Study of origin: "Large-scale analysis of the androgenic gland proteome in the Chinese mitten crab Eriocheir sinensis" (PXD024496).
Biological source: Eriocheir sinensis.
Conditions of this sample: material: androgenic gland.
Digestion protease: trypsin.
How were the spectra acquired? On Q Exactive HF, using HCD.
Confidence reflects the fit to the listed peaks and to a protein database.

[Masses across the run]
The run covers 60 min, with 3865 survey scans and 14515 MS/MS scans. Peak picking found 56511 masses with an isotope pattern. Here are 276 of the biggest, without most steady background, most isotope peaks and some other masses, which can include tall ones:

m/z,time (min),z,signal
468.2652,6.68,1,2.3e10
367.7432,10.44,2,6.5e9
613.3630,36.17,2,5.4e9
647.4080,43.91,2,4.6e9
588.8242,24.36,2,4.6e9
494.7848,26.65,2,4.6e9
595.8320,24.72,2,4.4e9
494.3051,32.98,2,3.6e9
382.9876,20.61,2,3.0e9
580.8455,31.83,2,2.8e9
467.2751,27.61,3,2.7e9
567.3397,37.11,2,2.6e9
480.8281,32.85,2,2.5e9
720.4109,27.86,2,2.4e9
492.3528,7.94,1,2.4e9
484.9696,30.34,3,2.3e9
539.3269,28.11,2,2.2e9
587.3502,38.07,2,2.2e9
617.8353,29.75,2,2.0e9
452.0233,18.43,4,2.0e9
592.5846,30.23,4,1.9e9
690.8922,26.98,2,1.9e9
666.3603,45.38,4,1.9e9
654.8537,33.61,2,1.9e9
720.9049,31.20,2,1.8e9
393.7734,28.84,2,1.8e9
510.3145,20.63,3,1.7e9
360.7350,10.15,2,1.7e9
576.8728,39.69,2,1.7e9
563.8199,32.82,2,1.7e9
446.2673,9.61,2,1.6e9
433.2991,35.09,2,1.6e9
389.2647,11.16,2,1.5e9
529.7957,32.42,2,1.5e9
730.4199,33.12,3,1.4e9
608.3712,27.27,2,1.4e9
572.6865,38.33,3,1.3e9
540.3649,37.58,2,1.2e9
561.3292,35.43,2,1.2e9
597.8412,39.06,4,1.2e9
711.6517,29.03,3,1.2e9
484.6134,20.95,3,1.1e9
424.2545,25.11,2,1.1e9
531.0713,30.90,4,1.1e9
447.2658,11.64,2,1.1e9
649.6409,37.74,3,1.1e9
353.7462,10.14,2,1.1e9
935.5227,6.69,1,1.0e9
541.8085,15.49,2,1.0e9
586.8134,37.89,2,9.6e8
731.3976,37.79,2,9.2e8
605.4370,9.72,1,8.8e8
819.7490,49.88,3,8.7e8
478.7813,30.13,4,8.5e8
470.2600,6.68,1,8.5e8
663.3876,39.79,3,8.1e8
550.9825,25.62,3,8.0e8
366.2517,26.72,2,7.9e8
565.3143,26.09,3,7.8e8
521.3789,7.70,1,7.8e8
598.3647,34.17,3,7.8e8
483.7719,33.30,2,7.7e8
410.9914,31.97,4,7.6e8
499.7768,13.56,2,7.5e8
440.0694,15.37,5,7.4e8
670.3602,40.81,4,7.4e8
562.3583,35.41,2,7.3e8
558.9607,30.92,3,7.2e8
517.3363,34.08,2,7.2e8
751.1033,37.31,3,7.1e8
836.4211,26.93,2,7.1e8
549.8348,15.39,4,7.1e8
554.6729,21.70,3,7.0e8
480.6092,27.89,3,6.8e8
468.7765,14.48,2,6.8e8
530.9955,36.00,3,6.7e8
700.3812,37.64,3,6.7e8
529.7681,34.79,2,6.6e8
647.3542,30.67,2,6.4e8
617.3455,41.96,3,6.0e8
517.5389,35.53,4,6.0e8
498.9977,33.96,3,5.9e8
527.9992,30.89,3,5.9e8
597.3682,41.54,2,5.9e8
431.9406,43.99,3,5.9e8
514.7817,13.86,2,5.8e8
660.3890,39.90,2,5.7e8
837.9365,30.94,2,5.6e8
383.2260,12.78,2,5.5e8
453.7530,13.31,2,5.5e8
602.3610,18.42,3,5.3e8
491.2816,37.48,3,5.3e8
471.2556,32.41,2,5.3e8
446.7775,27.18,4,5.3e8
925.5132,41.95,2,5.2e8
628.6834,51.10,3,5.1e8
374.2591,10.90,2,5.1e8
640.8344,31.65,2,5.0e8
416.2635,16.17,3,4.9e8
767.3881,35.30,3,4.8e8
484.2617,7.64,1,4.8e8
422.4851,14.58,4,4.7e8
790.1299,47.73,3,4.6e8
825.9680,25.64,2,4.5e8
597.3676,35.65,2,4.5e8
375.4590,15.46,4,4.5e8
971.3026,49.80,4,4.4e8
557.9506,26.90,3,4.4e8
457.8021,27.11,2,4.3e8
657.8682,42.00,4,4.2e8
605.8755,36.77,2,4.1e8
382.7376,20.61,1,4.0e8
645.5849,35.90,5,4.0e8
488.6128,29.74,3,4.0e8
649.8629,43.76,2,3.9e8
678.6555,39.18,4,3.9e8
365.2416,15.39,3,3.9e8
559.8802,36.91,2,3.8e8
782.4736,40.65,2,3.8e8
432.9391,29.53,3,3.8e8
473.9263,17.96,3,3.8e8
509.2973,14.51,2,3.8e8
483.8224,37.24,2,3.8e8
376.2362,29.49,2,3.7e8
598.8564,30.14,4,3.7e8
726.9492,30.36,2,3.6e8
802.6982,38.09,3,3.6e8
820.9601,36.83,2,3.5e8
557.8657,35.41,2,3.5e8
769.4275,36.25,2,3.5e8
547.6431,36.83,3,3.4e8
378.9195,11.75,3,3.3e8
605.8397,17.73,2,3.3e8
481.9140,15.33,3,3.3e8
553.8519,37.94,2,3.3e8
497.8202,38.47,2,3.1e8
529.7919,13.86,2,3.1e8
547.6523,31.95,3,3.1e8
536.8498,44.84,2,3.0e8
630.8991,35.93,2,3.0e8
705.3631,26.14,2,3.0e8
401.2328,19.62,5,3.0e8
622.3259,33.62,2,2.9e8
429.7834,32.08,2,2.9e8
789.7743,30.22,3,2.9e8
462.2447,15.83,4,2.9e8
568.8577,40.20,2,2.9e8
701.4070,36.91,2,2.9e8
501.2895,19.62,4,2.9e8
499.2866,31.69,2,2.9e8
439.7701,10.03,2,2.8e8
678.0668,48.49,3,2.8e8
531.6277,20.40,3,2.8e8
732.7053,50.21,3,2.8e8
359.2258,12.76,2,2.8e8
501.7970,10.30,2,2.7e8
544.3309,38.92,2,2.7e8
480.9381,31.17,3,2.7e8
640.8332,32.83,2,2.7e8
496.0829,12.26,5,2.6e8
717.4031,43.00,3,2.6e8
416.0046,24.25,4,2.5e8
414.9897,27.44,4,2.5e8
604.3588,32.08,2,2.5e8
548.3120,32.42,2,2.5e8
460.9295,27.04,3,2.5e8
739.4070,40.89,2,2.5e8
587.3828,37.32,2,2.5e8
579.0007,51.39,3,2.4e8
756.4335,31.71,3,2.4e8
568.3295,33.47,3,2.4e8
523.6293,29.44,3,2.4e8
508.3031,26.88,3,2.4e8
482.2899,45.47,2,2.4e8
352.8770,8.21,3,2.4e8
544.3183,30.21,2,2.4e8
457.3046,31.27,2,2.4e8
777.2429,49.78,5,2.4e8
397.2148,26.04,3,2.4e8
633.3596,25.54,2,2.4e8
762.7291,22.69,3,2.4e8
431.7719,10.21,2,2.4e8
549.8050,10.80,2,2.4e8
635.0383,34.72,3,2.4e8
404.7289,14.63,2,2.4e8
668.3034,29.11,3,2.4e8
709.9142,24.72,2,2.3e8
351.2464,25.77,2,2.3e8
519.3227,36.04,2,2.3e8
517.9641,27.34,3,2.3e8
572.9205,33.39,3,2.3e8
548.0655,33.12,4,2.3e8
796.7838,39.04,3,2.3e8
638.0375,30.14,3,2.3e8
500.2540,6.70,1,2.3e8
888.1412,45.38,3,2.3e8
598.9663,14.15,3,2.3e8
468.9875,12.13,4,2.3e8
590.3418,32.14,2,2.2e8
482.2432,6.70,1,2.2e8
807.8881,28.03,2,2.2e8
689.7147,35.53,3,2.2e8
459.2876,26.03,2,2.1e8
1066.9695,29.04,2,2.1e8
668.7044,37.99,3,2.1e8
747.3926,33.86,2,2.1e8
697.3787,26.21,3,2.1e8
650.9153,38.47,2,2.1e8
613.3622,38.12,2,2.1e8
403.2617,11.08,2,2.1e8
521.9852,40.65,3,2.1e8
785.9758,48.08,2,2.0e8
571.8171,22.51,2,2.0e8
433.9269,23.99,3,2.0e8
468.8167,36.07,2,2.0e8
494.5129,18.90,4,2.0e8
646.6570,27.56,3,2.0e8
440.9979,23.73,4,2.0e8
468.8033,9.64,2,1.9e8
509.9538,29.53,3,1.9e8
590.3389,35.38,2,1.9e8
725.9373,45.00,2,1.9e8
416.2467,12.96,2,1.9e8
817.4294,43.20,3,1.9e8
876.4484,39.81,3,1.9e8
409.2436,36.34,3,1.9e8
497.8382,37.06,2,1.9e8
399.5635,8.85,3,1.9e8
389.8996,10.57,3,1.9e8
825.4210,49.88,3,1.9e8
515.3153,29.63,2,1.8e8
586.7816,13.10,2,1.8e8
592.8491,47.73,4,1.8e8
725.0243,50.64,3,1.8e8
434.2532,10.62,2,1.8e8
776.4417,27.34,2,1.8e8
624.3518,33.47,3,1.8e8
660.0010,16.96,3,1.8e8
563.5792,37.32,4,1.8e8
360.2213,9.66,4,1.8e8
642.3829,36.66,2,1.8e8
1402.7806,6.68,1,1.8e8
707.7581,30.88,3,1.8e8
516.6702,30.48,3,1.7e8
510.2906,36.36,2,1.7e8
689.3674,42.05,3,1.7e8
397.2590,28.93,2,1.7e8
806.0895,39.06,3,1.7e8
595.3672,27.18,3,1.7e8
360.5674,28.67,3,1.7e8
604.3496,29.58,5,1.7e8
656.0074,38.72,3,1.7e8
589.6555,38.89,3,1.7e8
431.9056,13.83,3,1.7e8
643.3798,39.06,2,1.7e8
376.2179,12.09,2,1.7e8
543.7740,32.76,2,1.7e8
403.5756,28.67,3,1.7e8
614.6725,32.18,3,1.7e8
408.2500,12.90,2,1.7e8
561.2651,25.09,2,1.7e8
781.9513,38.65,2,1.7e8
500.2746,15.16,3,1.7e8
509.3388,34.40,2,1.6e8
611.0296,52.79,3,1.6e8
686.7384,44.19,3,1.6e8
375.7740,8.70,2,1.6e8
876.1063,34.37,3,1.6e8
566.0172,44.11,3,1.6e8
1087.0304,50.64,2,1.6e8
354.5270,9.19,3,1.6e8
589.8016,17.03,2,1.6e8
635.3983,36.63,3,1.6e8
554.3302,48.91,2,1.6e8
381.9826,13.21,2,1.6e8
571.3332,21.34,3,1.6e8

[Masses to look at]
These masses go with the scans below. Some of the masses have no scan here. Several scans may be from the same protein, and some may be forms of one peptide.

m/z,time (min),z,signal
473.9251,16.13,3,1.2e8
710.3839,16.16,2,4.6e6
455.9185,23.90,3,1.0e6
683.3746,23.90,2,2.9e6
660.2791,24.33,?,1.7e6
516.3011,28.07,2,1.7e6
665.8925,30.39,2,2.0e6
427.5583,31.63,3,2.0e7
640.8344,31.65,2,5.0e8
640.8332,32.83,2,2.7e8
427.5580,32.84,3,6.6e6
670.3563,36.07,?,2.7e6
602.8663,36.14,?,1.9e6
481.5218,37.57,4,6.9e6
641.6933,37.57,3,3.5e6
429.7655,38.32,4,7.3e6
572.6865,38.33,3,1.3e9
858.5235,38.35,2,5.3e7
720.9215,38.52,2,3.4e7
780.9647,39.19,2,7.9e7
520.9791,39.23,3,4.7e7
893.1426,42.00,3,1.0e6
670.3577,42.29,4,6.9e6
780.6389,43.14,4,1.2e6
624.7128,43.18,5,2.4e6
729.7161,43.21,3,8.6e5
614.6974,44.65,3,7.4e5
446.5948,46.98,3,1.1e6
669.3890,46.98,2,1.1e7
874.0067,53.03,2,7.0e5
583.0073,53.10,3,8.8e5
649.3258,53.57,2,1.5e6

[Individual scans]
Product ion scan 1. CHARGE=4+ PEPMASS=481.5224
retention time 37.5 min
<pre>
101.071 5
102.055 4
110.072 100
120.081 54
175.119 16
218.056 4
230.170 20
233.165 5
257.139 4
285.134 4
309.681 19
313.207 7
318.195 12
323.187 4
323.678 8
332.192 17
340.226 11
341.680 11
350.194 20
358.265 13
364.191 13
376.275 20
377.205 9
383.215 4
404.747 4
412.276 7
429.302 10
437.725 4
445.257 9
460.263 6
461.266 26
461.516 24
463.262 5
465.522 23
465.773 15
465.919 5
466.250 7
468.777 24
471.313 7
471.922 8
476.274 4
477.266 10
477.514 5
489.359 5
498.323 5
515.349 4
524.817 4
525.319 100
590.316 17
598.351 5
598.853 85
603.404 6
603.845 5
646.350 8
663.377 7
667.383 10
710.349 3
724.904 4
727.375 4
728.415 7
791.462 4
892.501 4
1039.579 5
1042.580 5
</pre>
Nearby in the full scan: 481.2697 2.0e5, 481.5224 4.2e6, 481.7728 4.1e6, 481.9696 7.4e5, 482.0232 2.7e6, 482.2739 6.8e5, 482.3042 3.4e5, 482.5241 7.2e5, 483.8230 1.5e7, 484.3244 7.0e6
Explained peaks:
- y1 +R, 175.119
- y3^2 +FK(tmt), 340.226
- y4^2 +E, 404.747
- y5^2 +Q, 468.777
- y6^2 +L, 525.319
- y7^2 +F, 598.853
- y8^2 +H, 667.383
- y8^3, 445.257
- b1 +(tmt)-M(ox), 377.205
- b2 +V, 476.274
- b3 +N, 590.316
- b4 +H, 727.375
- b4^2, 364.191
- b5^2 +F, 437.725
- y2-17, 515.349
- y4-17, 791.462
- y5-17^2, 460.263
- b2-64, 412.276
- b4-64, 663.377
- b4-17, 710.349
- p-64^4, 465.522
- p-17^4, 477.266
- int HF-28, 257.139
- int HF, 285.134
- imm Q, 101.071
- imm E, 102.055
- imm H, 110.072
- imm F, 120.081
- whole tag, 230.170
- p-64^4 M+1, 465.773
- p-17^4 M+1, 477.514
Candidates:
  (tmt)-M(ox)VNHFLQEFK(tmt)R (99%)
Protein: Heat shock 70 kDa protein cognate 4 (HSP70, B5AMI7, Eriocheir sinensis)

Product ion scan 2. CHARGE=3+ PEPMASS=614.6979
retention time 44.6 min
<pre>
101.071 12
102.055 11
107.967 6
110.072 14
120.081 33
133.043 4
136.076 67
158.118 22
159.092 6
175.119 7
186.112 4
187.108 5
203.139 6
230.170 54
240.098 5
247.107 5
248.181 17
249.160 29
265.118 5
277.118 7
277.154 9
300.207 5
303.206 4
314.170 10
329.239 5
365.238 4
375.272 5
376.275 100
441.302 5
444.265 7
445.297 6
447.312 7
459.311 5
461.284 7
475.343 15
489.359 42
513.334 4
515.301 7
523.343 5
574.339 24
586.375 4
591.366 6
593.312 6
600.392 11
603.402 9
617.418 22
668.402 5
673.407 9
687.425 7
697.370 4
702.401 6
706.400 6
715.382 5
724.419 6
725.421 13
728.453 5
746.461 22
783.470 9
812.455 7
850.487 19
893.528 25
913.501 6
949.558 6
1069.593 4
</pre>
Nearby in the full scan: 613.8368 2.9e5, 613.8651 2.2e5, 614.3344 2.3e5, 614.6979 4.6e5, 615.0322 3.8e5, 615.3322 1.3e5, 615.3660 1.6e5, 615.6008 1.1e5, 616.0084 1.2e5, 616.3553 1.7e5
Explained peaks:
- y1 +K(tmt), 376.275
- y2 +L, 489.359
- y3 +Q, 617.418
- y4 +E, 746.461
- y5 +F, 893.528
- y9^2, 783.470
- b2 +YL, 277.154
- b5 +TK(tmt)D, 850.487
- b6 +V, 949.558
- y3-17, 600.392
- y4-18, 728.453
- a2, 249.160
- int FE, 277.118
- int TK(tmt)-18, 441.302
- int TK(tmt), 459.311
- int TK(tmt)D, 574.339
- int TK(tmt)DV, 673.407
- int LTK(tmt)D, 687.425
- imm Q, 101.071
- imm E, 102.055
- imm F, 120.081
- imm Y, 136.076
- whole tag, 230.170
Candidates:
  YLTK(tmt)DVFEQLK(tmt) (99%)
Protein: Arginine kinase (Q9NH48, Eriocheir sinensis)

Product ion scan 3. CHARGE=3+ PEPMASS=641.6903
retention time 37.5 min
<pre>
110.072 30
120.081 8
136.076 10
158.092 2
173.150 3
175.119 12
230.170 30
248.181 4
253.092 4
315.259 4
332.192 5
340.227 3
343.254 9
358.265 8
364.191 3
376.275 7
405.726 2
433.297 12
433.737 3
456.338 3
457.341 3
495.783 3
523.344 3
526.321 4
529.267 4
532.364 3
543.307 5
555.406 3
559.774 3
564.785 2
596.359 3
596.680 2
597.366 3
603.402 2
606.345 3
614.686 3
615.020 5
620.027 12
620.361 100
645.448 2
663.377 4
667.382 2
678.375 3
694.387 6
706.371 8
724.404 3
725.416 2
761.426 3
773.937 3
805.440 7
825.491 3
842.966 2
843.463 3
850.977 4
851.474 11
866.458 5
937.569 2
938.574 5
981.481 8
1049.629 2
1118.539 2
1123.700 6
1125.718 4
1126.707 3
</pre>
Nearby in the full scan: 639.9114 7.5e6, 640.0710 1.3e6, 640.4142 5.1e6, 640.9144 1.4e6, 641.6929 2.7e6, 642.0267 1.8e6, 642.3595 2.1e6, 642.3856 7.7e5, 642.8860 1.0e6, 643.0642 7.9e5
Same neutral mass as scan 1, in a different charge state and at about the same time. Shared peaks include that scan's b4^2, y1, y3^2 and y8^2.
Explained peaks:
- y1 +R, 175.119
- y3^2 +FK(tmt), 340.227
- y6 +LQE, 1049.629
- y8^2 +HF, 667.382
- y9^2 +N, 724.404
- y10^2 +V, 773.937
- b4^2, 364.191
- y1-17, 158.092
- b3-64, 526.321
- b4-64, 663.377
- p-64^3, 620.361
- imm H, 110.072
- imm F, 120.081
- whole tag, 230.170
Candidates:
  (tmt)-M(ox)VNHFLQEFK(tmt)R (98%)
Protein: Heat shock 70 kDa protein cognate 4 (HSP70, B5AMI7, Eriocheir sinensis)

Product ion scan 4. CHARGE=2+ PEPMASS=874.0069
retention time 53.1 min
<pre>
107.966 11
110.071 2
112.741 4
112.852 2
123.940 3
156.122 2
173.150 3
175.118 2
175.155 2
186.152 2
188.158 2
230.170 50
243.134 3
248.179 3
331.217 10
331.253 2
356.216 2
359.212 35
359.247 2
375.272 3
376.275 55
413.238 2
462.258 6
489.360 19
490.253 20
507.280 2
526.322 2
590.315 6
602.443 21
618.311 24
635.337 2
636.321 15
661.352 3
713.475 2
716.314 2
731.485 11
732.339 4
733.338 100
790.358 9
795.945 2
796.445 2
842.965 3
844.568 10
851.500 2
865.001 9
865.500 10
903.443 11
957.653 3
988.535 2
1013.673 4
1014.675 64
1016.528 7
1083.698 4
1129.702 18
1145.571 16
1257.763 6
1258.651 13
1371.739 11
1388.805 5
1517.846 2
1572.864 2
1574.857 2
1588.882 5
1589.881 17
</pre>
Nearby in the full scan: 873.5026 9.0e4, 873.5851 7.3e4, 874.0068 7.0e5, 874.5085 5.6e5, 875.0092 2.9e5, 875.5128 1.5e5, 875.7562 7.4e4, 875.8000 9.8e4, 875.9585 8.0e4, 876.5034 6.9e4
Explained peaks:
- y1 +K(tmt), 376.275
- y2 +I, 489.360
- y3 +L, 602.443
- y4 +E, 731.485
- y5 +L, 844.568
- y6 +I, 957.653
- y7 +G, 1014.675
- y8 +D, 1129.702
- y9 +Q, 1257.763
- y10 +M, 1388.805
- b1 +(tmt)-E, 359.212
- b2 +M, 490.253
- b3 +Q, 618.311
- b4 +D, 733.338
- b5 +G, 790.358
- b6 +I, 903.443
- b7 +L, 1016.528
- b8 +E, 1145.571
- b9 +L, 1258.651
- b10 +I, 1371.739
- y1-17, 359.247
- y4-18, 713.475
- b4-17, 716.314
- a1, 331.217
- a2, 462.258
- a3, 590.315
- a7, 988.535
- p-18^2, 865.001
- p-17^2, 865.500
- int LE, 243.134
- int ILE, 356.216
- int GILE, 413.238
- whole tag, 230.170
Candidates:
  (tmt)-EMQDGILELIK(tmt) (99%)
Protein: Arginine kinase (Q9NH48, Eriocheir sinensis)

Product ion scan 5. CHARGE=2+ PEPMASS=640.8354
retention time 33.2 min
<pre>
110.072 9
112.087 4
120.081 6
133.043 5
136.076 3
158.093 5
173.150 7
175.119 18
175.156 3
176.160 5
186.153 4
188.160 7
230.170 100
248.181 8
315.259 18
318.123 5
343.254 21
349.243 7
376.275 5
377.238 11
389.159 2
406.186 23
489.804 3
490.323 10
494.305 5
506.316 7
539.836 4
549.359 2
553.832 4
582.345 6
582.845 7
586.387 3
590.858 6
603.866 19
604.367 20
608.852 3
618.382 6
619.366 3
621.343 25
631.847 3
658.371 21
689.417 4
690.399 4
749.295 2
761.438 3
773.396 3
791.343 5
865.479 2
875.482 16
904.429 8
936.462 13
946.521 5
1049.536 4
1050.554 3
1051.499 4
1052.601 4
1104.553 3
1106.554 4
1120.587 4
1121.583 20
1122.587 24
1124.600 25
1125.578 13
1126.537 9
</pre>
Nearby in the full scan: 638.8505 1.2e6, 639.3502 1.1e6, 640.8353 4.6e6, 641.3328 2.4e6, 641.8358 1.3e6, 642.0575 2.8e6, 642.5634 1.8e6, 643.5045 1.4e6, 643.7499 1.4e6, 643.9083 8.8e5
Explained peaks:
- y1 +R, 175.119
- y3 +AC(cam), 406.186
- y7, 791.343
- y8 +L, 904.429
- b1 +(tmt)-F, 377.238
- b2 +L, 490.323
- b3 +Q, 618.382
- b4 +A, 689.417
- b6 +AN(deam), 875.482
- b7 +A, 946.521
- b8 +C(cam), 1106.554
- y1-17, 158.093
- y2-17, 318.123
- y3-17, 389.159
- a1, 349.243
- imm R-17, 112.087
- imm F, 120.081
- imm C(cam), 133.043
- whole tag, 230.170
Candidates:
  (tmt)-FLQAAN(deam)AC(cam)R (90%)
Protein: Arginine kinase (Q9NH48, Eriocheir sinensis)

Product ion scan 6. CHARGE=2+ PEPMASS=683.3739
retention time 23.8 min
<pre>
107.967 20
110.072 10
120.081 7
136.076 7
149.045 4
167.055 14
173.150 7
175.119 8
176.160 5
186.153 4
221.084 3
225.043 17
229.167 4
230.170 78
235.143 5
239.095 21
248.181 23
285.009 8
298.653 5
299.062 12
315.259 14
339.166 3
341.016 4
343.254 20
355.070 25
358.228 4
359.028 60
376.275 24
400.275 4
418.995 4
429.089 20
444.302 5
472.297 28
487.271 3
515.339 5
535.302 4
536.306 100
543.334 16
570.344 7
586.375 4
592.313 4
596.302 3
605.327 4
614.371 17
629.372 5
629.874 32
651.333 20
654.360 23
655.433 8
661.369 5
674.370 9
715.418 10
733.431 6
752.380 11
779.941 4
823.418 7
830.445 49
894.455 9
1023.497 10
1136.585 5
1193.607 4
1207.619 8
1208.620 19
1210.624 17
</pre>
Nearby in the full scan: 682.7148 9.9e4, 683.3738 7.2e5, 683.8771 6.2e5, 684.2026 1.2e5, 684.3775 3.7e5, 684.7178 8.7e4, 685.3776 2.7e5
Explained peaks:
- y1 +K(tmt), 376.275
- y2 +C(cam), 536.306
- y3 +D, 651.333
- y4 +T, 752.380
- y5 +A, 823.418
- y6 +A, 894.455
- y7 +E, 1023.497
- b1 +(tmt)-L, 343.254
- b2 +E, 472.297
- b3 +A, 543.334
- b4 +A, 614.371
- b5 +T, 715.418
- b6 +D, 830.445
- a1, 315.259
- a2, 444.302
- a3, 515.339
- a4, 586.375
- p-18^2, 674.370
- whole tag, 230.170
Candidates:
  (tmt)-LEAATDC(cam)K(tmt) (99%)
Protein: Arginine kinase (Q9NH48, Eriocheir sinensis)

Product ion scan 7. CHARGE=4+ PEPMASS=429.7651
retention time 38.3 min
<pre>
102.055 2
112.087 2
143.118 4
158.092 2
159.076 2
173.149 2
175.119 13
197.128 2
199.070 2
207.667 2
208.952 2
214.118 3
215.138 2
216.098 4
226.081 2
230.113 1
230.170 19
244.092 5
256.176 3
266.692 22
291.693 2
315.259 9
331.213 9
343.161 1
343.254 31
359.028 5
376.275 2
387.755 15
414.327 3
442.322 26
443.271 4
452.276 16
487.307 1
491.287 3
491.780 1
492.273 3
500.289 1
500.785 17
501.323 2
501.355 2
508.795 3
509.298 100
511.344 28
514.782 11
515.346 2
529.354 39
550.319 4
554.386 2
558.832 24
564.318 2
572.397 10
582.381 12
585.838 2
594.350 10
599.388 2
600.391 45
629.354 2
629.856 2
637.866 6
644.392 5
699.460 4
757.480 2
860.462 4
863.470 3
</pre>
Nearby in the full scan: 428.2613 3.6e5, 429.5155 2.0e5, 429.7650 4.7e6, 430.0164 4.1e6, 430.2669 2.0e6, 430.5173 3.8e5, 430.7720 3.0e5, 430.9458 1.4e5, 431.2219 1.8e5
Explained peaks:
- y1 +R, 175.119
- y2^2 +K(tmt), 266.692
- y3^2 +E, 331.213
- y4^2 +I, 387.755
- y5^2 +E, 452.276
- y6^2 +N, 509.298
- y7^2 +V, 558.832
- y8^2 +A, 594.350
- y9^2 +S, 637.866
- b1 +(tmt)-L, 343.254
- b2 +V, 442.322
- b3 +S, 529.354
- b4 +A, 600.391
- b5 +V, 699.460
- y1-17, 158.092
- y2-17, 515.346
- y3-17, 644.392
- y4-17, 757.480
- y5-18^2, 443.271
- y6-18^2, 500.289
- y6-17^2, 500.785
- y7-17^2, 550.319
- y8-17^2, 585.838
- y9-17^2, 629.354
- b3-18, 511.344
- b4-18, 582.381
- a1, 315.259
- a2, 414.327
- a3, 501.355
- a4, 572.397
- int SA, 159.076
- int VN, 214.118
- int NE-28, 216.098
- int NE-18, 226.081
- int NE, 244.092
- int VNE, 343.161
- int EK(tmt), 487.307
- imm E, 102.055
- imm R-17, 112.087
- whole tag, 230.170
- y9-17^2 M+1, 629.856
Candidates:
  (tmt)-LVSAVNEIEK(tmt)R (99%)
Protein: Arginine kinase (Q9NH48, Eriocheir sinensis)

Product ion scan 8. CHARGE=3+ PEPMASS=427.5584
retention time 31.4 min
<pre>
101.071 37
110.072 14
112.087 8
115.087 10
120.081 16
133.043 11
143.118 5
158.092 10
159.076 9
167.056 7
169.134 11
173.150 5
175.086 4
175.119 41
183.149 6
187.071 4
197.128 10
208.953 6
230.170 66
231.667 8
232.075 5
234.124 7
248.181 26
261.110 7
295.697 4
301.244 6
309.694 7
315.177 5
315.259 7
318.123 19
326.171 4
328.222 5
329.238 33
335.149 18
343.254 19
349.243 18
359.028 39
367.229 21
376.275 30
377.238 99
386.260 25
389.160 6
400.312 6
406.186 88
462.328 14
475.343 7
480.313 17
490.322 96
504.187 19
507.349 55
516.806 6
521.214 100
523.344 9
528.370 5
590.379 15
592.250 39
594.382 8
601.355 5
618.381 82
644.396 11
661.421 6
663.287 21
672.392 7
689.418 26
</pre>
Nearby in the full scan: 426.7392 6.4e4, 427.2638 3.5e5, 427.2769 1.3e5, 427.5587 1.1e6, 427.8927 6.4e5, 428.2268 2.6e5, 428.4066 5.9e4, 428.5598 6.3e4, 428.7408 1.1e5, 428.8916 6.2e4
Same neutral mass as scan 5, in a different charge state, but 2 min earlier. Shared peaks include scan 5's b1, b2, b3, b4, y1 and y3.
Explained peaks:
- y1 +R, 175.119
- y2 +C(cam), 335.149
- y3 +A, 406.186
- y4 +N(deam), 521.214
- y4^2, 261.110
- y5 +A, 592.250
- y6 +A, 663.287
- b1 +(tmt)-F, 377.238
- b2 +L, 490.322
- b3 +Q, 618.381
- b4 +A, 689.418
- y1-17, 158.092
- y2-17, 318.123
- y3-17, 389.160
- y4-17, 504.187
- b3-17, 601.355
- b4-17, 672.392
- a1, 349.243
- a2, 462.328
- a4, 661.421
- int AN(deam)-28, 159.076
- int AN(deam), 187.071
- int AC(cam), 232.075
- imm Q, 101.071
- imm R-17, 112.087
- imm F, 120.081
- imm C(cam), 133.043
- whole tag, 230.170
Candidates:
  (tmt)-FLQAAN(deam)AC(cam)R (99%)
Protein: Arginine kinase (Q9NH48, Eriocheir sinensis)

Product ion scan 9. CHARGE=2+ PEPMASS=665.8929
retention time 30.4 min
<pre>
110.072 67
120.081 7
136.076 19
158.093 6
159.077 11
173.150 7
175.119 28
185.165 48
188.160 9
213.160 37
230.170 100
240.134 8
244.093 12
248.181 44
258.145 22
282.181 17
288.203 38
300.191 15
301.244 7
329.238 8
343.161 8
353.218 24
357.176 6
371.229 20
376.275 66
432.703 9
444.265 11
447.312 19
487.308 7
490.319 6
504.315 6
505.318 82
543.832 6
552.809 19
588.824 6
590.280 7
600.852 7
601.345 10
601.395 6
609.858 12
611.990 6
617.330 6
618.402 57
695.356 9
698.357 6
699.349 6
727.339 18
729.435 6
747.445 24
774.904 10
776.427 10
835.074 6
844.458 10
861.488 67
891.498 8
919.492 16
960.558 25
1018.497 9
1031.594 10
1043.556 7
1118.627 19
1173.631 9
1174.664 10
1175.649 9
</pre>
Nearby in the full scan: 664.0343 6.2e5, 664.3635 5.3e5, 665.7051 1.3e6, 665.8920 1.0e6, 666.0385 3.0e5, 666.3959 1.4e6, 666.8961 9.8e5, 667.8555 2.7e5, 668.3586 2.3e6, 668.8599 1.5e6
Explained peaks:
- y1 +K(tmt), 376.275
- y2 +E, 505.318
- y3 +I, 618.402
- y4 +E, 747.445
- y5 +N, 861.488
- y6 +V, 960.558
- y7 +A, 1031.594
- y8 +S, 1118.627
- b2 +LV, 213.160
- b3 +S, 300.191
- b4 +A, 371.229
- y2-18, 487.308
- y4-18, 729.435
- y5-17, 844.458
- b3-18, 282.181
- b4-18, 353.218
- a2, 185.165
- int SA, 159.077
- int VSA-18, 240.134
- int NE, 244.093
- int VSA, 258.145
- int VNE, 343.161
- int NEI, 357.176
- whole tag, 230.170
Candidates:
  LVSAVNEIEK(tmt) (99%)
Protein: Arginine kinase (Q9NH48, Eriocheir sinensis)

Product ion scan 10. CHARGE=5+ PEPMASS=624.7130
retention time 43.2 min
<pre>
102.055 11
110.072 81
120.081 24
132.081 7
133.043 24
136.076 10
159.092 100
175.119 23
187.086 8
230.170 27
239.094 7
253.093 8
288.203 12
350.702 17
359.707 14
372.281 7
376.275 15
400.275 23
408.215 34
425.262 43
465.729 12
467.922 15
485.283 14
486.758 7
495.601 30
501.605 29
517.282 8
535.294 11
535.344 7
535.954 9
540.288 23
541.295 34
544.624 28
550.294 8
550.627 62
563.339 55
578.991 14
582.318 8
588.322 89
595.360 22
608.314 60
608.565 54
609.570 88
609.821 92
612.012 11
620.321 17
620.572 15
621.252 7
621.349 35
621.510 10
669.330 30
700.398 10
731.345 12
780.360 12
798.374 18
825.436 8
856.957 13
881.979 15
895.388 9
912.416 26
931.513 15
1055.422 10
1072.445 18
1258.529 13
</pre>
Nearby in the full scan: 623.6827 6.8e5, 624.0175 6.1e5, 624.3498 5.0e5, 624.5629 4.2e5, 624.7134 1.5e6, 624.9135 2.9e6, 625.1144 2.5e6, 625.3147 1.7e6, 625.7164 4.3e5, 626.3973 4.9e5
Explained peaks:
- y1 +R, 175.119
- y2 +L, 288.203
- y3 +H, 425.262
- y4 +D, 540.288
- y5 +E, 669.330
- y6 +E, 798.374
- y7 +N, 912.416
- y8 +C(cam), 1072.445
- y9 +W, 1258.529
- b2 +(tmt)-GI, 400.275
- b3 +Y, 563.339
- b4 +H, 700.398
- b4^2, 350.702
- b5^2 +N(deam), 408.215
- b6^2 +D, 465.729
- b8^3 +NK(tmt), 467.922
- b9^3 +T, 501.605
- b10^2 +F, 825.436
- b10^3, 550.627
- b11^2 +L, 881.979
- b11^3, 588.322
- b12^2 +V, 931.513
- b12^3, 621.349
- y6-18, 780.360
- y7-17, 895.388
- y8-17, 1055.422
- y9-17^2, 621.252
- a2, 372.281
- a3, 535.344
- int HN(deam), 253.093
- imm E, 102.055
- imm H, 110.072
- imm F, 120.081
- imm C(cam), 133.043
- imm Y, 136.076
- imm W, 159.092
- whole tag, 230.170
Candidates:
  (tmt)-GIYHN(deam)DNK(tmt)TFLVWC(cam)NEEDHLR (95%)
Protein: Arginine kinase (Q9NH48, Eriocheir sinensis)

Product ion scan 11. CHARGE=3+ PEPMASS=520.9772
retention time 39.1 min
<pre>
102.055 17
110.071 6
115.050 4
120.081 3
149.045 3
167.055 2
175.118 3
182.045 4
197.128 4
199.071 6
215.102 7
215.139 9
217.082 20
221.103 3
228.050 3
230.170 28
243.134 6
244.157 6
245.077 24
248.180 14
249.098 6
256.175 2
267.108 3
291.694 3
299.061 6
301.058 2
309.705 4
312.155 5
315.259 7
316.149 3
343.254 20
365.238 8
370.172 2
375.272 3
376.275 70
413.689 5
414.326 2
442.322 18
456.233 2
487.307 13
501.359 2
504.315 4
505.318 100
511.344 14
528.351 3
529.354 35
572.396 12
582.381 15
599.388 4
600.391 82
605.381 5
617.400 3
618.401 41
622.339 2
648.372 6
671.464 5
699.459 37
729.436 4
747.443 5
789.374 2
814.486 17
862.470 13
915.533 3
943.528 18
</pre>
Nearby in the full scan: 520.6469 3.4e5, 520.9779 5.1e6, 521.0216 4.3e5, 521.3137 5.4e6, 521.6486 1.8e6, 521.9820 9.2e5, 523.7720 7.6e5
Against scan 9, this peptide measures about 230.14 Da heavier. The peaks in common include scan 9's y1, y2, y3 and y4.
Explained peaks:
- y1 +K(tmt), 376.275
- y2 +E, 505.318
- y3 +I, 618.401
- y3^2, 309.705
- y4 +E, 747.443
- y5 +N(deam), 862.470
- b1 +(tmt)-L, 343.254
- b2 +V, 442.322
- b3 +S, 529.354
- b4 +A, 600.391
- b5 +V, 699.459
- b6 +N(deam), 814.486
- b7 +E, 943.528
- y2-18, 487.307
- y2-18^2, 244.157
- y4-18, 729.436
- b3-18, 511.344
- b4-18, 582.381
- a1, 315.259
- a2, 414.326
- a3, 501.359
- a4, 572.396
- a5, 671.464
- a7, 915.533
- int VN(deam), 215.102
- int EI-28, 215.139
- int N(deam)E-28, 217.082
- int EI, 243.134
- int N(deam)E, 245.077
- imm E, 102.055
- whole tag, 230.170
Candidates:
  (tmt)-LVSAVN(deam)EIEK(tmt) (99%)
Protein: Arginine kinase (Q9NH48, Eriocheir sinensis)

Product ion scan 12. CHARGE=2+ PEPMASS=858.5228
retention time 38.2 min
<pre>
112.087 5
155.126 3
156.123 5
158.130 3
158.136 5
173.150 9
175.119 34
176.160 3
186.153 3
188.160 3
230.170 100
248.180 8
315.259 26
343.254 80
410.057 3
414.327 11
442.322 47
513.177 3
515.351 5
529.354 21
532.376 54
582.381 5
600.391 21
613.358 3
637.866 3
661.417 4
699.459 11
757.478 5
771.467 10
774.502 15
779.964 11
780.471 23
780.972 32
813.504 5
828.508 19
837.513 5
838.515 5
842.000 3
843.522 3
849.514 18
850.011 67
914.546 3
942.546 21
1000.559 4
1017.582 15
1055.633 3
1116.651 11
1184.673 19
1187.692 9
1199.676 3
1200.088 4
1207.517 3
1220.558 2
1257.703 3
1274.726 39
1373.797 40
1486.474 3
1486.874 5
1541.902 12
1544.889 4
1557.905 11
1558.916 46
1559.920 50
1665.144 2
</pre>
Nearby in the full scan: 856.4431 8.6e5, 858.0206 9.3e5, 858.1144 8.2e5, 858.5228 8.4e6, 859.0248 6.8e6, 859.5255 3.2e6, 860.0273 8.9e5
Same neutral mass as scan 7, at another charge and at about the same time. The peaks in common include that scan's b1, b2, b3, b4, b5, y1 and y9^2.
Explained peaks:
- y1 +R, 175.119
- y2 +K(tmt), 532.376
- y3 +E, 661.417
- y4 +I, 774.502
- y6 +NE, 1017.582
- y7 +V, 1116.651
- y8 +A, 1187.692
- y9 +S, 1274.726
- y9^2, 637.866
- y10 +V, 1373.797
- b1 +(tmt)-L, 343.254
- b2 +V, 442.322
- b3 +S, 529.354
- b4 +A, 600.391
- b5 +V, 699.459
- b6 +N, 813.504
- b7 +E, 942.546
- b8 +I, 1055.633
- b9 +E, 1184.673
- b10^2 +K(tmt), 771.467
- y2-17, 515.351
- y4-17, 757.478
- y6-17, 1000.559
- y9-17, 1257.703
- b4-18, 582.381
- a1, 315.259
- a2, 414.327
- a7, 914.546
- p-18^2, 849.514
- p-17^2, 850.011
- imm R-17, 112.087
- whole tag, 230.170
Candidates:
  (tmt)-LVSAVNEIEK(tmt)R (99%)
Protein: Arginine kinase (Q9NH48, Eriocheir sinensis)

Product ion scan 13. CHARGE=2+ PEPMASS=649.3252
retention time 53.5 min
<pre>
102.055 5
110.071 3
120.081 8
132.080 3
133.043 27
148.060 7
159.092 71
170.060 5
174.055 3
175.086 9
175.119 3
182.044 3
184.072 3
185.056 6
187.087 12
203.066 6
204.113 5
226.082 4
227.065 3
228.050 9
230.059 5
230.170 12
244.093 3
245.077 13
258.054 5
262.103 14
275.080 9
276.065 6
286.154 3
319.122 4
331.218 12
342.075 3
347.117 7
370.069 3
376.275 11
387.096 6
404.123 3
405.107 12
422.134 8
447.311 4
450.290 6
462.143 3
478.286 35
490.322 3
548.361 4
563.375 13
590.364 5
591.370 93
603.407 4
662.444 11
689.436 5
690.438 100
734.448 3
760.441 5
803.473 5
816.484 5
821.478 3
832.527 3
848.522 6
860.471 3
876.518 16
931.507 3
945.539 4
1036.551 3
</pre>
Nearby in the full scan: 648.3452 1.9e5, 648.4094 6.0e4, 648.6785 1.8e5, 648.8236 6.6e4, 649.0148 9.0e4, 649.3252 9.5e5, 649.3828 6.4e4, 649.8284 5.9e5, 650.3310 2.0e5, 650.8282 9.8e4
Explained peaks:
- y1 +E, 148.060
- y2 +N, 262.103
- y3 +C(cam), 422.134
- b1 +(tmt)-T, 331.218
- b2 +F, 478.286
- b3 +L, 591.370
- b4 +V, 690.438
- b5 +W, 876.518
- b6 +C(cam), 1036.551
- y2-18, 244.093
- y2-17, 245.077
- y3-18, 404.123
- y3-17, 405.107
- a2, 450.290
- a3, 563.375
- a4, 662.444
- a5, 848.522
- int C(cam)N, 275.080
- int VW, 286.154
- int WC(cam)-28, 319.122
- int WC(cam), 347.117
- imm E, 102.055
- imm F, 120.081
- imm C(cam), 133.043
- imm W, 159.092
- whole tag, 230.170
Candidates:
  (tmt)-TFLVWC(cam)NE (99%)
Protein: Arginine kinase (Q9NH48, Eriocheir sinensis)

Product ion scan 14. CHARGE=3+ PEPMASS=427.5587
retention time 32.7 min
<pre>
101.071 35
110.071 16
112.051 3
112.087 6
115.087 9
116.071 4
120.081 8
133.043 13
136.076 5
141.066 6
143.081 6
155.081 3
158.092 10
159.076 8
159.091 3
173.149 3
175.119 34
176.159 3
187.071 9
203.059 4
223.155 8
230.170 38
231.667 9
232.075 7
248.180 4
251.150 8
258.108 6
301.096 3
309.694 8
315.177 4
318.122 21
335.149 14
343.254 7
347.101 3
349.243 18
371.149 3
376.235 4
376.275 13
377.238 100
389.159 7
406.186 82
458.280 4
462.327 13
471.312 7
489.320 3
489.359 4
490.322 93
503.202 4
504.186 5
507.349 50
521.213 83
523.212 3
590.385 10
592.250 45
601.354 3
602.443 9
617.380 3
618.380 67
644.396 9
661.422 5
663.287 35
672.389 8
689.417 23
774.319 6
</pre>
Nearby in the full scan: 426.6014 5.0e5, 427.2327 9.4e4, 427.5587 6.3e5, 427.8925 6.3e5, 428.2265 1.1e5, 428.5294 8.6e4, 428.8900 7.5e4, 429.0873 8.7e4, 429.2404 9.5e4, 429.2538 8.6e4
The same precursor as scan 8. Shared peaks include that scan's b3, b4, y1, y2, y3, y4, y5 and y6.
Explained peaks:
- y1 +R, 175.119
- y2 +C(cam), 335.149
- y3 +A, 406.186
- y4 +N(deam), 521.213
- y5 +A, 592.250
- y6 +A, 663.287
- b1 +(tmt)-F, 377.238
- b2 +L, 490.322
- b3 +Q, 618.380
- b4 +A, 689.417
- y1-17, 158.092
- y2-17, 318.122
- y3-17, 389.159
- y4-18, 503.202
- y4-17, 504.186
- y7-17, 774.319
- b3-17, 601.354
- b4-17, 672.389
- a1, 349.243
- a2, 462.327
- a3, 590.385
- a4, 661.422
- int AA-28, 115.087
- int AA, 143.081
- int AN(deam)-28, 159.076
- int AN(deam), 187.071
- int AC(cam), 232.075
- int AAN(deam), 258.108
- int N(deam)AC(cam), 347.101
- imm Q, 101.071
- imm R-17, 112.087
- imm F, 120.081
- imm C(cam), 133.043
- whole tag, 230.170
Candidates:
  (tmt)-FLQAAN(deam)AC(cam)R (99%)
Protein: Arginine kinase (Q9NH48, Eriocheir sinensis)

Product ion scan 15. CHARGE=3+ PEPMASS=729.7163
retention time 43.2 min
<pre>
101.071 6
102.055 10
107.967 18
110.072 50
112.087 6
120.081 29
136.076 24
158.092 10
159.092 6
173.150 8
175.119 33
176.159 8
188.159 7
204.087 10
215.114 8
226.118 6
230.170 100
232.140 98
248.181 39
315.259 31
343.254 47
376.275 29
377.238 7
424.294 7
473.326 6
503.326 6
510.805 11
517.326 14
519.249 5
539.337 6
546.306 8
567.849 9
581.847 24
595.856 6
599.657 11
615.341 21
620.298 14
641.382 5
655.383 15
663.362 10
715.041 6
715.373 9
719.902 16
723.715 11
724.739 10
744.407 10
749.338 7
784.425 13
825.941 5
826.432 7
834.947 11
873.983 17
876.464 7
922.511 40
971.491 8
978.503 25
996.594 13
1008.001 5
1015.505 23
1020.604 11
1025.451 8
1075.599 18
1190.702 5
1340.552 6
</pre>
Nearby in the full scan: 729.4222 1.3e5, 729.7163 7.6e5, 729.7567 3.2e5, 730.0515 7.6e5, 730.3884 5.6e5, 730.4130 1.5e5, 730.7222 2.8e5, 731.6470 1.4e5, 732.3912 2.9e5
Explained peaks:
- y1 +R, 175.119
- y2 +G, 232.140
- y5 +TAD, 519.249
- y6 +T, 620.298
- y7 +E, 749.338
- y9 +FE, 1025.451
- y12 +GEE, 1340.552
- b1 +(tmt)-F, 377.238
- b3^2 +K(tmt)L, 424.294
- b5^2 +GE, 517.326
- b6^2 +E, 581.847
- b7^2 +F, 655.383
- b8^2 +E, 719.902
- b9^2 +E, 784.425
- b10^2 +T, 834.947
- b13^2 +TAD, 978.503
- y1-17, 158.092
- y2-17, 215.114
- b10-18^2, 825.941
- b10-17^2, 826.432
- b11-18^2, 876.464
- p-18^3, 723.715
- imm E, 102.055
- imm R-17, 112.087
- imm F, 120.081
- whole tag, 230.170
Candidates:
  (tmt)-FK(tmt)LGEEFEETTADGR (99%)
Protein: Fatty acid binding protein (FABP, F1B289, Eriocheir sinensis)

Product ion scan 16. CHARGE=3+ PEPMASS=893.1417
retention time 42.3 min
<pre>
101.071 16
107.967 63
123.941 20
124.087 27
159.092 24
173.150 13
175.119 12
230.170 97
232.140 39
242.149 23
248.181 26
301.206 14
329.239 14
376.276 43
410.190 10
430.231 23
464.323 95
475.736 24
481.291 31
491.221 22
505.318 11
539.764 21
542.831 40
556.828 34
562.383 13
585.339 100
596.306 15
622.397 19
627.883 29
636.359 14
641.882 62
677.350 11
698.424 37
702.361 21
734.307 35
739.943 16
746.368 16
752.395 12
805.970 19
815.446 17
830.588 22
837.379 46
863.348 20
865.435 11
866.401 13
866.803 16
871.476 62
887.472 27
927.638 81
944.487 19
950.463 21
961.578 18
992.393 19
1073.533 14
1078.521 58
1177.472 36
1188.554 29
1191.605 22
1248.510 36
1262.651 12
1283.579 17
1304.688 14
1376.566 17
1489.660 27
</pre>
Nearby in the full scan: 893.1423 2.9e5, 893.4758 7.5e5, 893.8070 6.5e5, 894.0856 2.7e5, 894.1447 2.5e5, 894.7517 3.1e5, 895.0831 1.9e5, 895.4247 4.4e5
Explained peaks:
- y1 +K(tmt), 376.276
- y3 +PK(tmt), 830.588
- y4 +P, 927.638
- y4^2, 464.323
- b1 +(tmt)-A, 301.206
- b5, 702.361
- b6 +L, 815.446
- b7 +E, 944.487
- b8 +E, 1073.533
- b9 +D, 1188.554
- b11 +WD, 1489.660
- p-64^3, 871.476
- imm Q, 101.071
- imm W, 159.092
- whole tag, 230.170
Candidates:
  (tmt)-AQSGELEEDWDM(ox)LPPK(tmt)K(tmt) via the M+1 peak (99%)
Protein: Calreticulin (A0A193DUV8, Eriocheir sinensis)

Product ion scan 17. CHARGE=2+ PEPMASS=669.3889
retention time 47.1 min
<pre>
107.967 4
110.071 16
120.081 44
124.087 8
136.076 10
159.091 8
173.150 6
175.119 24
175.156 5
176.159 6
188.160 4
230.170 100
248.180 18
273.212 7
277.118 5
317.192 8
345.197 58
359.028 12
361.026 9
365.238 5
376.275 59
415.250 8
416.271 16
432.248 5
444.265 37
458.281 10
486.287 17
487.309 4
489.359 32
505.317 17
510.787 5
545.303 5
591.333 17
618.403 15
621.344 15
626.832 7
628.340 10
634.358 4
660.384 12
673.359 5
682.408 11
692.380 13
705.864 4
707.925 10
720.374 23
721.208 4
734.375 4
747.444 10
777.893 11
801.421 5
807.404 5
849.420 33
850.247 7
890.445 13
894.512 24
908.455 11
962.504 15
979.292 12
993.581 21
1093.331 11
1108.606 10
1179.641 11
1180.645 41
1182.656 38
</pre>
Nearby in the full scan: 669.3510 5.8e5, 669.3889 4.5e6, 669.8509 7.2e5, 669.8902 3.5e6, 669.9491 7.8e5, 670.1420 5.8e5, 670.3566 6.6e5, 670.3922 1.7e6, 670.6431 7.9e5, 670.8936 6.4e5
Explained peaks:
- y1 +K(tmt), 376.275
- y2 +L, 489.359
- y3 +Q(deam), 618.403
- y4 +E, 747.444
- y5 +F, 894.512
- y6 +V, 993.581
- b1 +(tmt)-D, 345.197
- b2 +V, 444.265
- b3 +F, 591.333
- b4 +E, 720.374
- b5 +Q(deam), 849.420
- b6 +L, 962.504
- a2, 416.271
- a4, 692.380
- p-18^2, 660.384
- int FE, 277.118
- imm F, 120.081
- whole tag, 230.170
Candidates:
  (tmt)-DVFEQ(deam)LK(tmt) (99%)
Protein: Arginine kinase (Q9NH48, Eriocheir sinensis)

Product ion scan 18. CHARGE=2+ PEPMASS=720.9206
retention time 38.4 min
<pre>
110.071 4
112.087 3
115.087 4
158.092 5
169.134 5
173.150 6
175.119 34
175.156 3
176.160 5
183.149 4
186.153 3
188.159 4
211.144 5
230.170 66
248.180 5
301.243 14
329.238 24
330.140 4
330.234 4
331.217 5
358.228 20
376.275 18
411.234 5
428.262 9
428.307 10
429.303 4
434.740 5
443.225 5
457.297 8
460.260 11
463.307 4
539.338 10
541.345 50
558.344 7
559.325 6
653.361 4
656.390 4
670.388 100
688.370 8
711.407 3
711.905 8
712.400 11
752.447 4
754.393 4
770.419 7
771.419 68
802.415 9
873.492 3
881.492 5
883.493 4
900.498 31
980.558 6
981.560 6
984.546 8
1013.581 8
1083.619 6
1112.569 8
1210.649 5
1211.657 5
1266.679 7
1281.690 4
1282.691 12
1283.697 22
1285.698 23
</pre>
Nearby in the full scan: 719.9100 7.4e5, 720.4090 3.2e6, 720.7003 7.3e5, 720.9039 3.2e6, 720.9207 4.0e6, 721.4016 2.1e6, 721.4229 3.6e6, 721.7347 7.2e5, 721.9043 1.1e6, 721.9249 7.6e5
Explained peaks:
- y1 +R, 175.119
- y4 +PVG, 428.262
- y5 +L, 541.345
- y7 +ND, 770.419
- y8 +I, 883.493
- y9 +T, 984.546
- y10 +V, 1083.619
- b1 +(tmt)-Q, 358.228
- b2 +V, 457.297
- b3 +T, 558.344
- b6 +IND, 900.498
- b7 +L, 1013.581
- y1-17, 158.092
- y4-17, 411.234
- a1, 330.234
- a2, 429.303
- imm R-17, 112.087
- whole tag, 230.170
Candidates:
  (tmt)-QVTINDLPVGR (99%)
Protein: thioredoxin-dependent peroxiredoxin (Prx, A0A7G3S0M2, Eriocheir sinensis)

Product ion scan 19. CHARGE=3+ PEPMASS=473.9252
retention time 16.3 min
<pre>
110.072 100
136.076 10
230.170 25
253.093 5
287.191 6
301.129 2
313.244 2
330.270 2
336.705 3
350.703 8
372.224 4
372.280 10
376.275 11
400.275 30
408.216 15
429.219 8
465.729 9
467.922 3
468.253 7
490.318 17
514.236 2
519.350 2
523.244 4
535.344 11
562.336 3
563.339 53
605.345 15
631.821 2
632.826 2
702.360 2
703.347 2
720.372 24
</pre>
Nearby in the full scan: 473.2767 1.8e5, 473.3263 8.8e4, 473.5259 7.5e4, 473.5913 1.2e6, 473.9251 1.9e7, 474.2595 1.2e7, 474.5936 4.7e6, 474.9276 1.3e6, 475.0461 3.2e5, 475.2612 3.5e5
Relative to scan 10, the neutral mass is about 1699.77 Da lighter. The peaks in common include that scan's b2, b3, b4^2, b5^2 and b6^2.
Explained peaks:
- y1 +K(tmt), 376.275
- y2 +N, 490.318
- y3 +D, 605.345
- y4 +N(deam), 720.372
- y5^2 +H, 429.219
- b1 +(tmt)-G, 287.191
- b2 +I, 400.275
- b3 +Y, 563.339
- b4^2 +H, 350.703
- b5^2 +N(deam), 408.216
- b6^2 +D, 465.729
- y4-18, 702.360
- y4-17, 703.347
- b7-17^2, 514.236
- a2, 372.280
- a3, 535.344
- p-18^3, 467.922
- p-17^3, 468.253
- int HN(deam), 253.093
- int YH, 301.129
- imm H, 110.072
- imm Y, 136.076
- whole tag, 230.170
Candidates:
  (tmt)-GIYHN(deam)DNK(tmt) (99%)
Protein: Arginine kinase (Q9NH48, Eriocheir sinensis)

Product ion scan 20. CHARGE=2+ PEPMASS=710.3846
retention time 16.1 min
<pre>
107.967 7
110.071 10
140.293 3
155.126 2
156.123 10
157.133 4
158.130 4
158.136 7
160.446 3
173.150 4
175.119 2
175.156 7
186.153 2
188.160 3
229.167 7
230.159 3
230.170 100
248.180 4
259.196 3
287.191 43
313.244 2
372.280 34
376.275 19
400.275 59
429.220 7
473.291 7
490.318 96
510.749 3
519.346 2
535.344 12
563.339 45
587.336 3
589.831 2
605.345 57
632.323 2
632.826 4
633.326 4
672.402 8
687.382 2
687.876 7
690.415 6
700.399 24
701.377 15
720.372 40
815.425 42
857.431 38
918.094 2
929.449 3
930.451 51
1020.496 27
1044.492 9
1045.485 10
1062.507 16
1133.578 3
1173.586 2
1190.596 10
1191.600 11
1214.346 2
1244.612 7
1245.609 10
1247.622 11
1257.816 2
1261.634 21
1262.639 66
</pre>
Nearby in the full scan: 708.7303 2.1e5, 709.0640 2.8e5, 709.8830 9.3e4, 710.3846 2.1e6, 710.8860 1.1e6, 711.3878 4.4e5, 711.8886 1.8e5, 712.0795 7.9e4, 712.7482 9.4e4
Same neutral mass as scan 19, at another charge and at about the same time. Shared peaks include scan 19's b1, b2, b3, y1, y2, y3, y4 and y5^2.
Explained peaks:
- y1 +K(tmt), 376.275
- y2 +N, 490.318
- y3 +D, 605.345
- y4 +N(deam), 720.372
- y5 +H, 857.431
- y5^2, 429.220
- y6 +Y, 1020.496
- y6^2, 510.749
- y7 +I, 1133.578
- b1 +(tmt)-G, 287.191
- b2 +I, 400.275
- b3 +Y, 563.339
- b4 +H, 700.399
- b5 +N(deam), 815.425
- b6 +D, 930.451
- b7 +N, 1044.492
- y2-17, 473.291
- y3-18, 587.336
- a1, 259.196
- a2, 372.280
- a3, 535.344
- a4, 672.402
- p-18^2, 701.377
- imm H, 110.071
- whole tag, 230.170
Candidates:
  (tmt)-GIYHN(deam)DNK(tmt) (99%)
Protein: Arginine kinase (Q9NH48, Eriocheir sinensis)

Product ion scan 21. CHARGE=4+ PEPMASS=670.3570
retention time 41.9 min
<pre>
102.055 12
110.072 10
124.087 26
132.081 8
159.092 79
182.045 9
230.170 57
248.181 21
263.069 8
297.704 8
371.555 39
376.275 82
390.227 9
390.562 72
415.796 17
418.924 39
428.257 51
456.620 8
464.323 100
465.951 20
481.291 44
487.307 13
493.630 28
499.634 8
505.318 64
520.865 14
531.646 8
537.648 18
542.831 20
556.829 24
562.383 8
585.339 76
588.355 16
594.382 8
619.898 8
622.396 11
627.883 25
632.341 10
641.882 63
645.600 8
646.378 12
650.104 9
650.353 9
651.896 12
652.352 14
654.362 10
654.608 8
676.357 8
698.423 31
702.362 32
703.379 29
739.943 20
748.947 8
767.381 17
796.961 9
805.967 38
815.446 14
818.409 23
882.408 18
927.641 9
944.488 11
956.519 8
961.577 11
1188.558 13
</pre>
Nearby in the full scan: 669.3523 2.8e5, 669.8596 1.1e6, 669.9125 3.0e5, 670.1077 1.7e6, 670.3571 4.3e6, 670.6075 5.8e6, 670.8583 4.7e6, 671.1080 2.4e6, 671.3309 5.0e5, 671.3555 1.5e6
Explained peaks:
- y1 +K(tmt), 376.275
- y3^2 +PK(tmt), 415.796
- y4 +P, 927.641
- y4^2, 464.323
- y5^2 +L, 520.865
- y6^2 +M(ox), 594.382
- y7^2 +D, 651.896
- b5, 702.362
- b6 +L, 815.446
- b7 +E, 944.488
- b9 +ED, 1188.558
- y6-64^2, 562.383
- y7-64^2, 619.898
- imm E, 102.055
- imm W, 159.092
- whole tag, 230.170
Candidates:
  (tmt)-AQSGELEEDWDM(ox)LPPK(tmt)K(tmt) via the M+2 peak (99%)
Protein: Calreticulin (A0A193DUV8, Eriocheir sinensis)

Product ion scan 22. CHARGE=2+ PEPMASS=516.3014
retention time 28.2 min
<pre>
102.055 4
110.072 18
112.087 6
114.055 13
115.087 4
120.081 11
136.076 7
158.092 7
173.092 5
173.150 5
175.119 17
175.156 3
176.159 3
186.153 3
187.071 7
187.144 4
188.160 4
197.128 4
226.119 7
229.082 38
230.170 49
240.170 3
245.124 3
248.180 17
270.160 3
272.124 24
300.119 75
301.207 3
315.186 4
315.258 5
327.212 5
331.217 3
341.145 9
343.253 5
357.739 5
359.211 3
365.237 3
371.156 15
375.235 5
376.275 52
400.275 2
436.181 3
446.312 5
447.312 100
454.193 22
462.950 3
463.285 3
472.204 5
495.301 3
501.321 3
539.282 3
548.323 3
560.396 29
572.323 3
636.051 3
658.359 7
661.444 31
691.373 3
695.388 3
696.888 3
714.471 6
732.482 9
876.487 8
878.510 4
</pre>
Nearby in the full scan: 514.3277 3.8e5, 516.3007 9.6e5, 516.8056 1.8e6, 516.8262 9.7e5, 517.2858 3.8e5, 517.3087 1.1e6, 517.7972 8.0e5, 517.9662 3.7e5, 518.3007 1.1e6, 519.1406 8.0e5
Explained peaks:
- y1 +K(tmt), 376.275
- y2 +A, 447.312
- y3 +I, 560.396
- y4 +T, 661.444
- y5 +A, 732.482
- b1 +(ac)-A, 114.055
- b2 +D, 229.082
- b3 +A, 300.119
- b4 +A, 371.156
- b5 +T, 472.204
- y5-18, 714.471
- y5-18^2, 357.739
- b5-18, 454.193
- a3, 272.124
- int AT, 173.092
- int DA, 187.071
- whole tag, 230.170
Candidates:
  (ac)-ADAATIAK(tmt) (99%)
Protein: Arginine kinase (Q9NH48, Eriocheir sinensis)

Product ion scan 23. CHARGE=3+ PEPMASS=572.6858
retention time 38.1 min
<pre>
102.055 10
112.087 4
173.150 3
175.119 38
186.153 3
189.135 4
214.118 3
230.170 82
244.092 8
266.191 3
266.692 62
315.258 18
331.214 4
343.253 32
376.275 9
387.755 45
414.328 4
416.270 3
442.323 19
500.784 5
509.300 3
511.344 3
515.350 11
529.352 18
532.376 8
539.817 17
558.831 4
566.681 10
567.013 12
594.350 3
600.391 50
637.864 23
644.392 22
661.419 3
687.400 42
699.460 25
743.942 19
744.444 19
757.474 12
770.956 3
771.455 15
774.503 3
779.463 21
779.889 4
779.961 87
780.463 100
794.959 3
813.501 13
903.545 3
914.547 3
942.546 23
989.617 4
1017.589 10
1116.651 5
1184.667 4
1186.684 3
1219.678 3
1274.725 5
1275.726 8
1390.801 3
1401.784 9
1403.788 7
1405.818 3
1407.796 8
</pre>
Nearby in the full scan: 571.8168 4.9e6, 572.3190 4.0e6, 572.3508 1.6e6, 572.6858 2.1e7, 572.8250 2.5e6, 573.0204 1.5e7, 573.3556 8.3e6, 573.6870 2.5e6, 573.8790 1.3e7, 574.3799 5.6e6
The same neutral mass as scan 7, in a different charge state and at about the same time. Recurring here: that scan's y1, y2^2, y3^2, y4^2, y6^2, y7^2, y8^2 and y9^2.
Explained peaks:
- y1 +R, 175.119
- y2 +K(tmt), 532.376
- y2^2, 266.692
- y3 +E, 661.419
- y3^2, 331.214
- y4 +I, 774.503
- y4^2, 387.755
- y5 +E, 903.545
- y6 +N, 1017.589
- y6^2, 509.300
- y7 +V, 1116.651
- y7^2, 558.831
- y8^2 +A, 594.350
- y9 +S, 1274.725
- y9^2, 637.864
- y10^2 +V, 687.400
- b1 +(tmt)-L, 343.253
- b2 +V, 442.323
- b3 +S, 529.352
- b4 +A, 600.391
- b5 +V, 699.460
- b6 +N, 813.501
- b7 +E, 942.546
- b9 +IE, 1184.667
- y2-17, 515.350
- y3-17, 644.392
- y4-17, 757.474
- y6-17^2, 500.784
- b3-18, 511.344
- a1, 315.258
- a2, 414.328
- a7, 914.547
- p-18^3, 566.681
- p-17^3, 567.013
- int VN, 214.118
- int NE, 244.092
- imm E, 102.055
- imm R-17, 112.087
- whole tag, 230.170
Candidates:
  (tmt)-LVSAVNEIEK(tmt)R (99%)
Protein: Arginine kinase (Q9NH48, Eriocheir sinensis)

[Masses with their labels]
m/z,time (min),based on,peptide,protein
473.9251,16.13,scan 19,(tmt)-GIYHN(deam)DNK(tmt),Arginine kinase (Q9NH48)
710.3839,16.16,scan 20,(tmt)-GIYHN(deam)DNK(tmt),Arginine kinase (Q9NH48)
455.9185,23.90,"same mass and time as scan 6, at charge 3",(tmt)-LEAATDC(cam)K(tmt),Arginine kinase (Q9NH48)
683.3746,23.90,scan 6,(tmt)-LEAATDC(cam)K(tmt),Arginine kinase (Q9NH48)
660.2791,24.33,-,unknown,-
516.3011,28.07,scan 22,(ac)-ADAATIAK(tmt),Arginine kinase (Q9NH48)
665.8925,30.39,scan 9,LVSAVNEIEK(tmt),Arginine kinase (Q9NH48)
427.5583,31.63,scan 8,(tmt)-FLQAAN(deam)AC(cam)R,Arginine kinase (Q9NH48)
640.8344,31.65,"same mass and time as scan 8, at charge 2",(tmt)-FLQAAN(deam)AC(cam)R,Arginine kinase (Q9NH48)
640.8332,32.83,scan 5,(tmt)-FLQAAN(deam)AC(cam)R,Arginine kinase (Q9NH48)
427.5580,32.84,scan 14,(tmt)-FLQAAN(deam)AC(cam)R,Arginine kinase (Q9NH48)
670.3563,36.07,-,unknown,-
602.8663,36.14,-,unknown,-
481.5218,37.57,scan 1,(tmt)-M(ox)VNHFLQEFK(tmt)R,HSP70
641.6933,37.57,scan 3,(tmt)-M(ox)VNHFLQEFK(tmt)R,HSP70
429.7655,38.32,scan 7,(tmt)-LVSAVNEIEK(tmt)R,Arginine kinase (Q9NH48)
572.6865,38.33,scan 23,(tmt)-LVSAVNEIEK(tmt)R,Arginine kinase (Q9NH48)
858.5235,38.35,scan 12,(tmt)-LVSAVNEIEK(tmt)R,Arginine kinase (Q9NH48)
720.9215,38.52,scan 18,(tmt)-QVTINDLPVGR,Prx
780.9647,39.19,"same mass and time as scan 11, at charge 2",(tmt)-LVSAVN(deam)EIEK(tmt),Arginine kinase (Q9NH48)
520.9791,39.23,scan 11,(tmt)-LVSAVN(deam)EIEK(tmt),Arginine kinase (Q9NH48)
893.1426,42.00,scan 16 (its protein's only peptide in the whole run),(tmt)-AQSGELEEDWDM(ox)LPPK(tmt)K(tmt) via the M+1 peak,Calreticulin (A0A193DUV8) (rests on one peptide)
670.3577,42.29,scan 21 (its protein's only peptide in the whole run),(tmt)-AQSGELEEDWDM(ox)LPPK(tmt)K(tmt) via the M+2 peak,Calreticulin (A0A193DUV8) (rests on one peptide)
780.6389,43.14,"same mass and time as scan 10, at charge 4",(tmt)-GIYHN(deam)DNK(tmt)TFLVWC(cam)NEEDHLR,Arginine kinase (Q9NH48)
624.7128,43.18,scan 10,(tmt)-GIYHN(deam)DNK(tmt)TFLVWC(cam)NEEDHLR,Arginine kinase (Q9NH48)
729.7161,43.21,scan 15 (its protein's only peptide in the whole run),(tmt)-FK(tmt)LGEEFEETTADGR,FABP (rests on one peptide)
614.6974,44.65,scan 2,YLTK(tmt)DVFEQLK(tmt),Arginine kinase (Q9NH48)
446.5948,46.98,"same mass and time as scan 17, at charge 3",(tmt)-DVFEQ(deam)LK(tmt),Arginine kinase (Q9NH48)
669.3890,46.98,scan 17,(tmt)-DVFEQ(deam)LK(tmt),Arginine kinase (Q9NH48)
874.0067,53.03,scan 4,(tmt)-EMQDGILELIK(tmt),Arginine kinase (Q9NH48)
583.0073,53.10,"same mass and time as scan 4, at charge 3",(tmt)-EMQDGILELIK(tmt),Arginine kinase (Q9NH48)
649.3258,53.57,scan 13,(tmt)-TFLVWC(cam)NE,Arginine kinase (Q9NH48)

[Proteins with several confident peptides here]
- Scans 2, 4, 5, 6, 7, 8, 9, 10, 11, 12, 13, 14, 17, 19, 20, 22 and 23: 11 peptides of Arginine kinase (Q9NH48, Eriocheir sinensis). These scans cover residues 2-9, 17-24, 30-40, 194-202, 209-229, 246-256 and 341-351 of its 357 residues.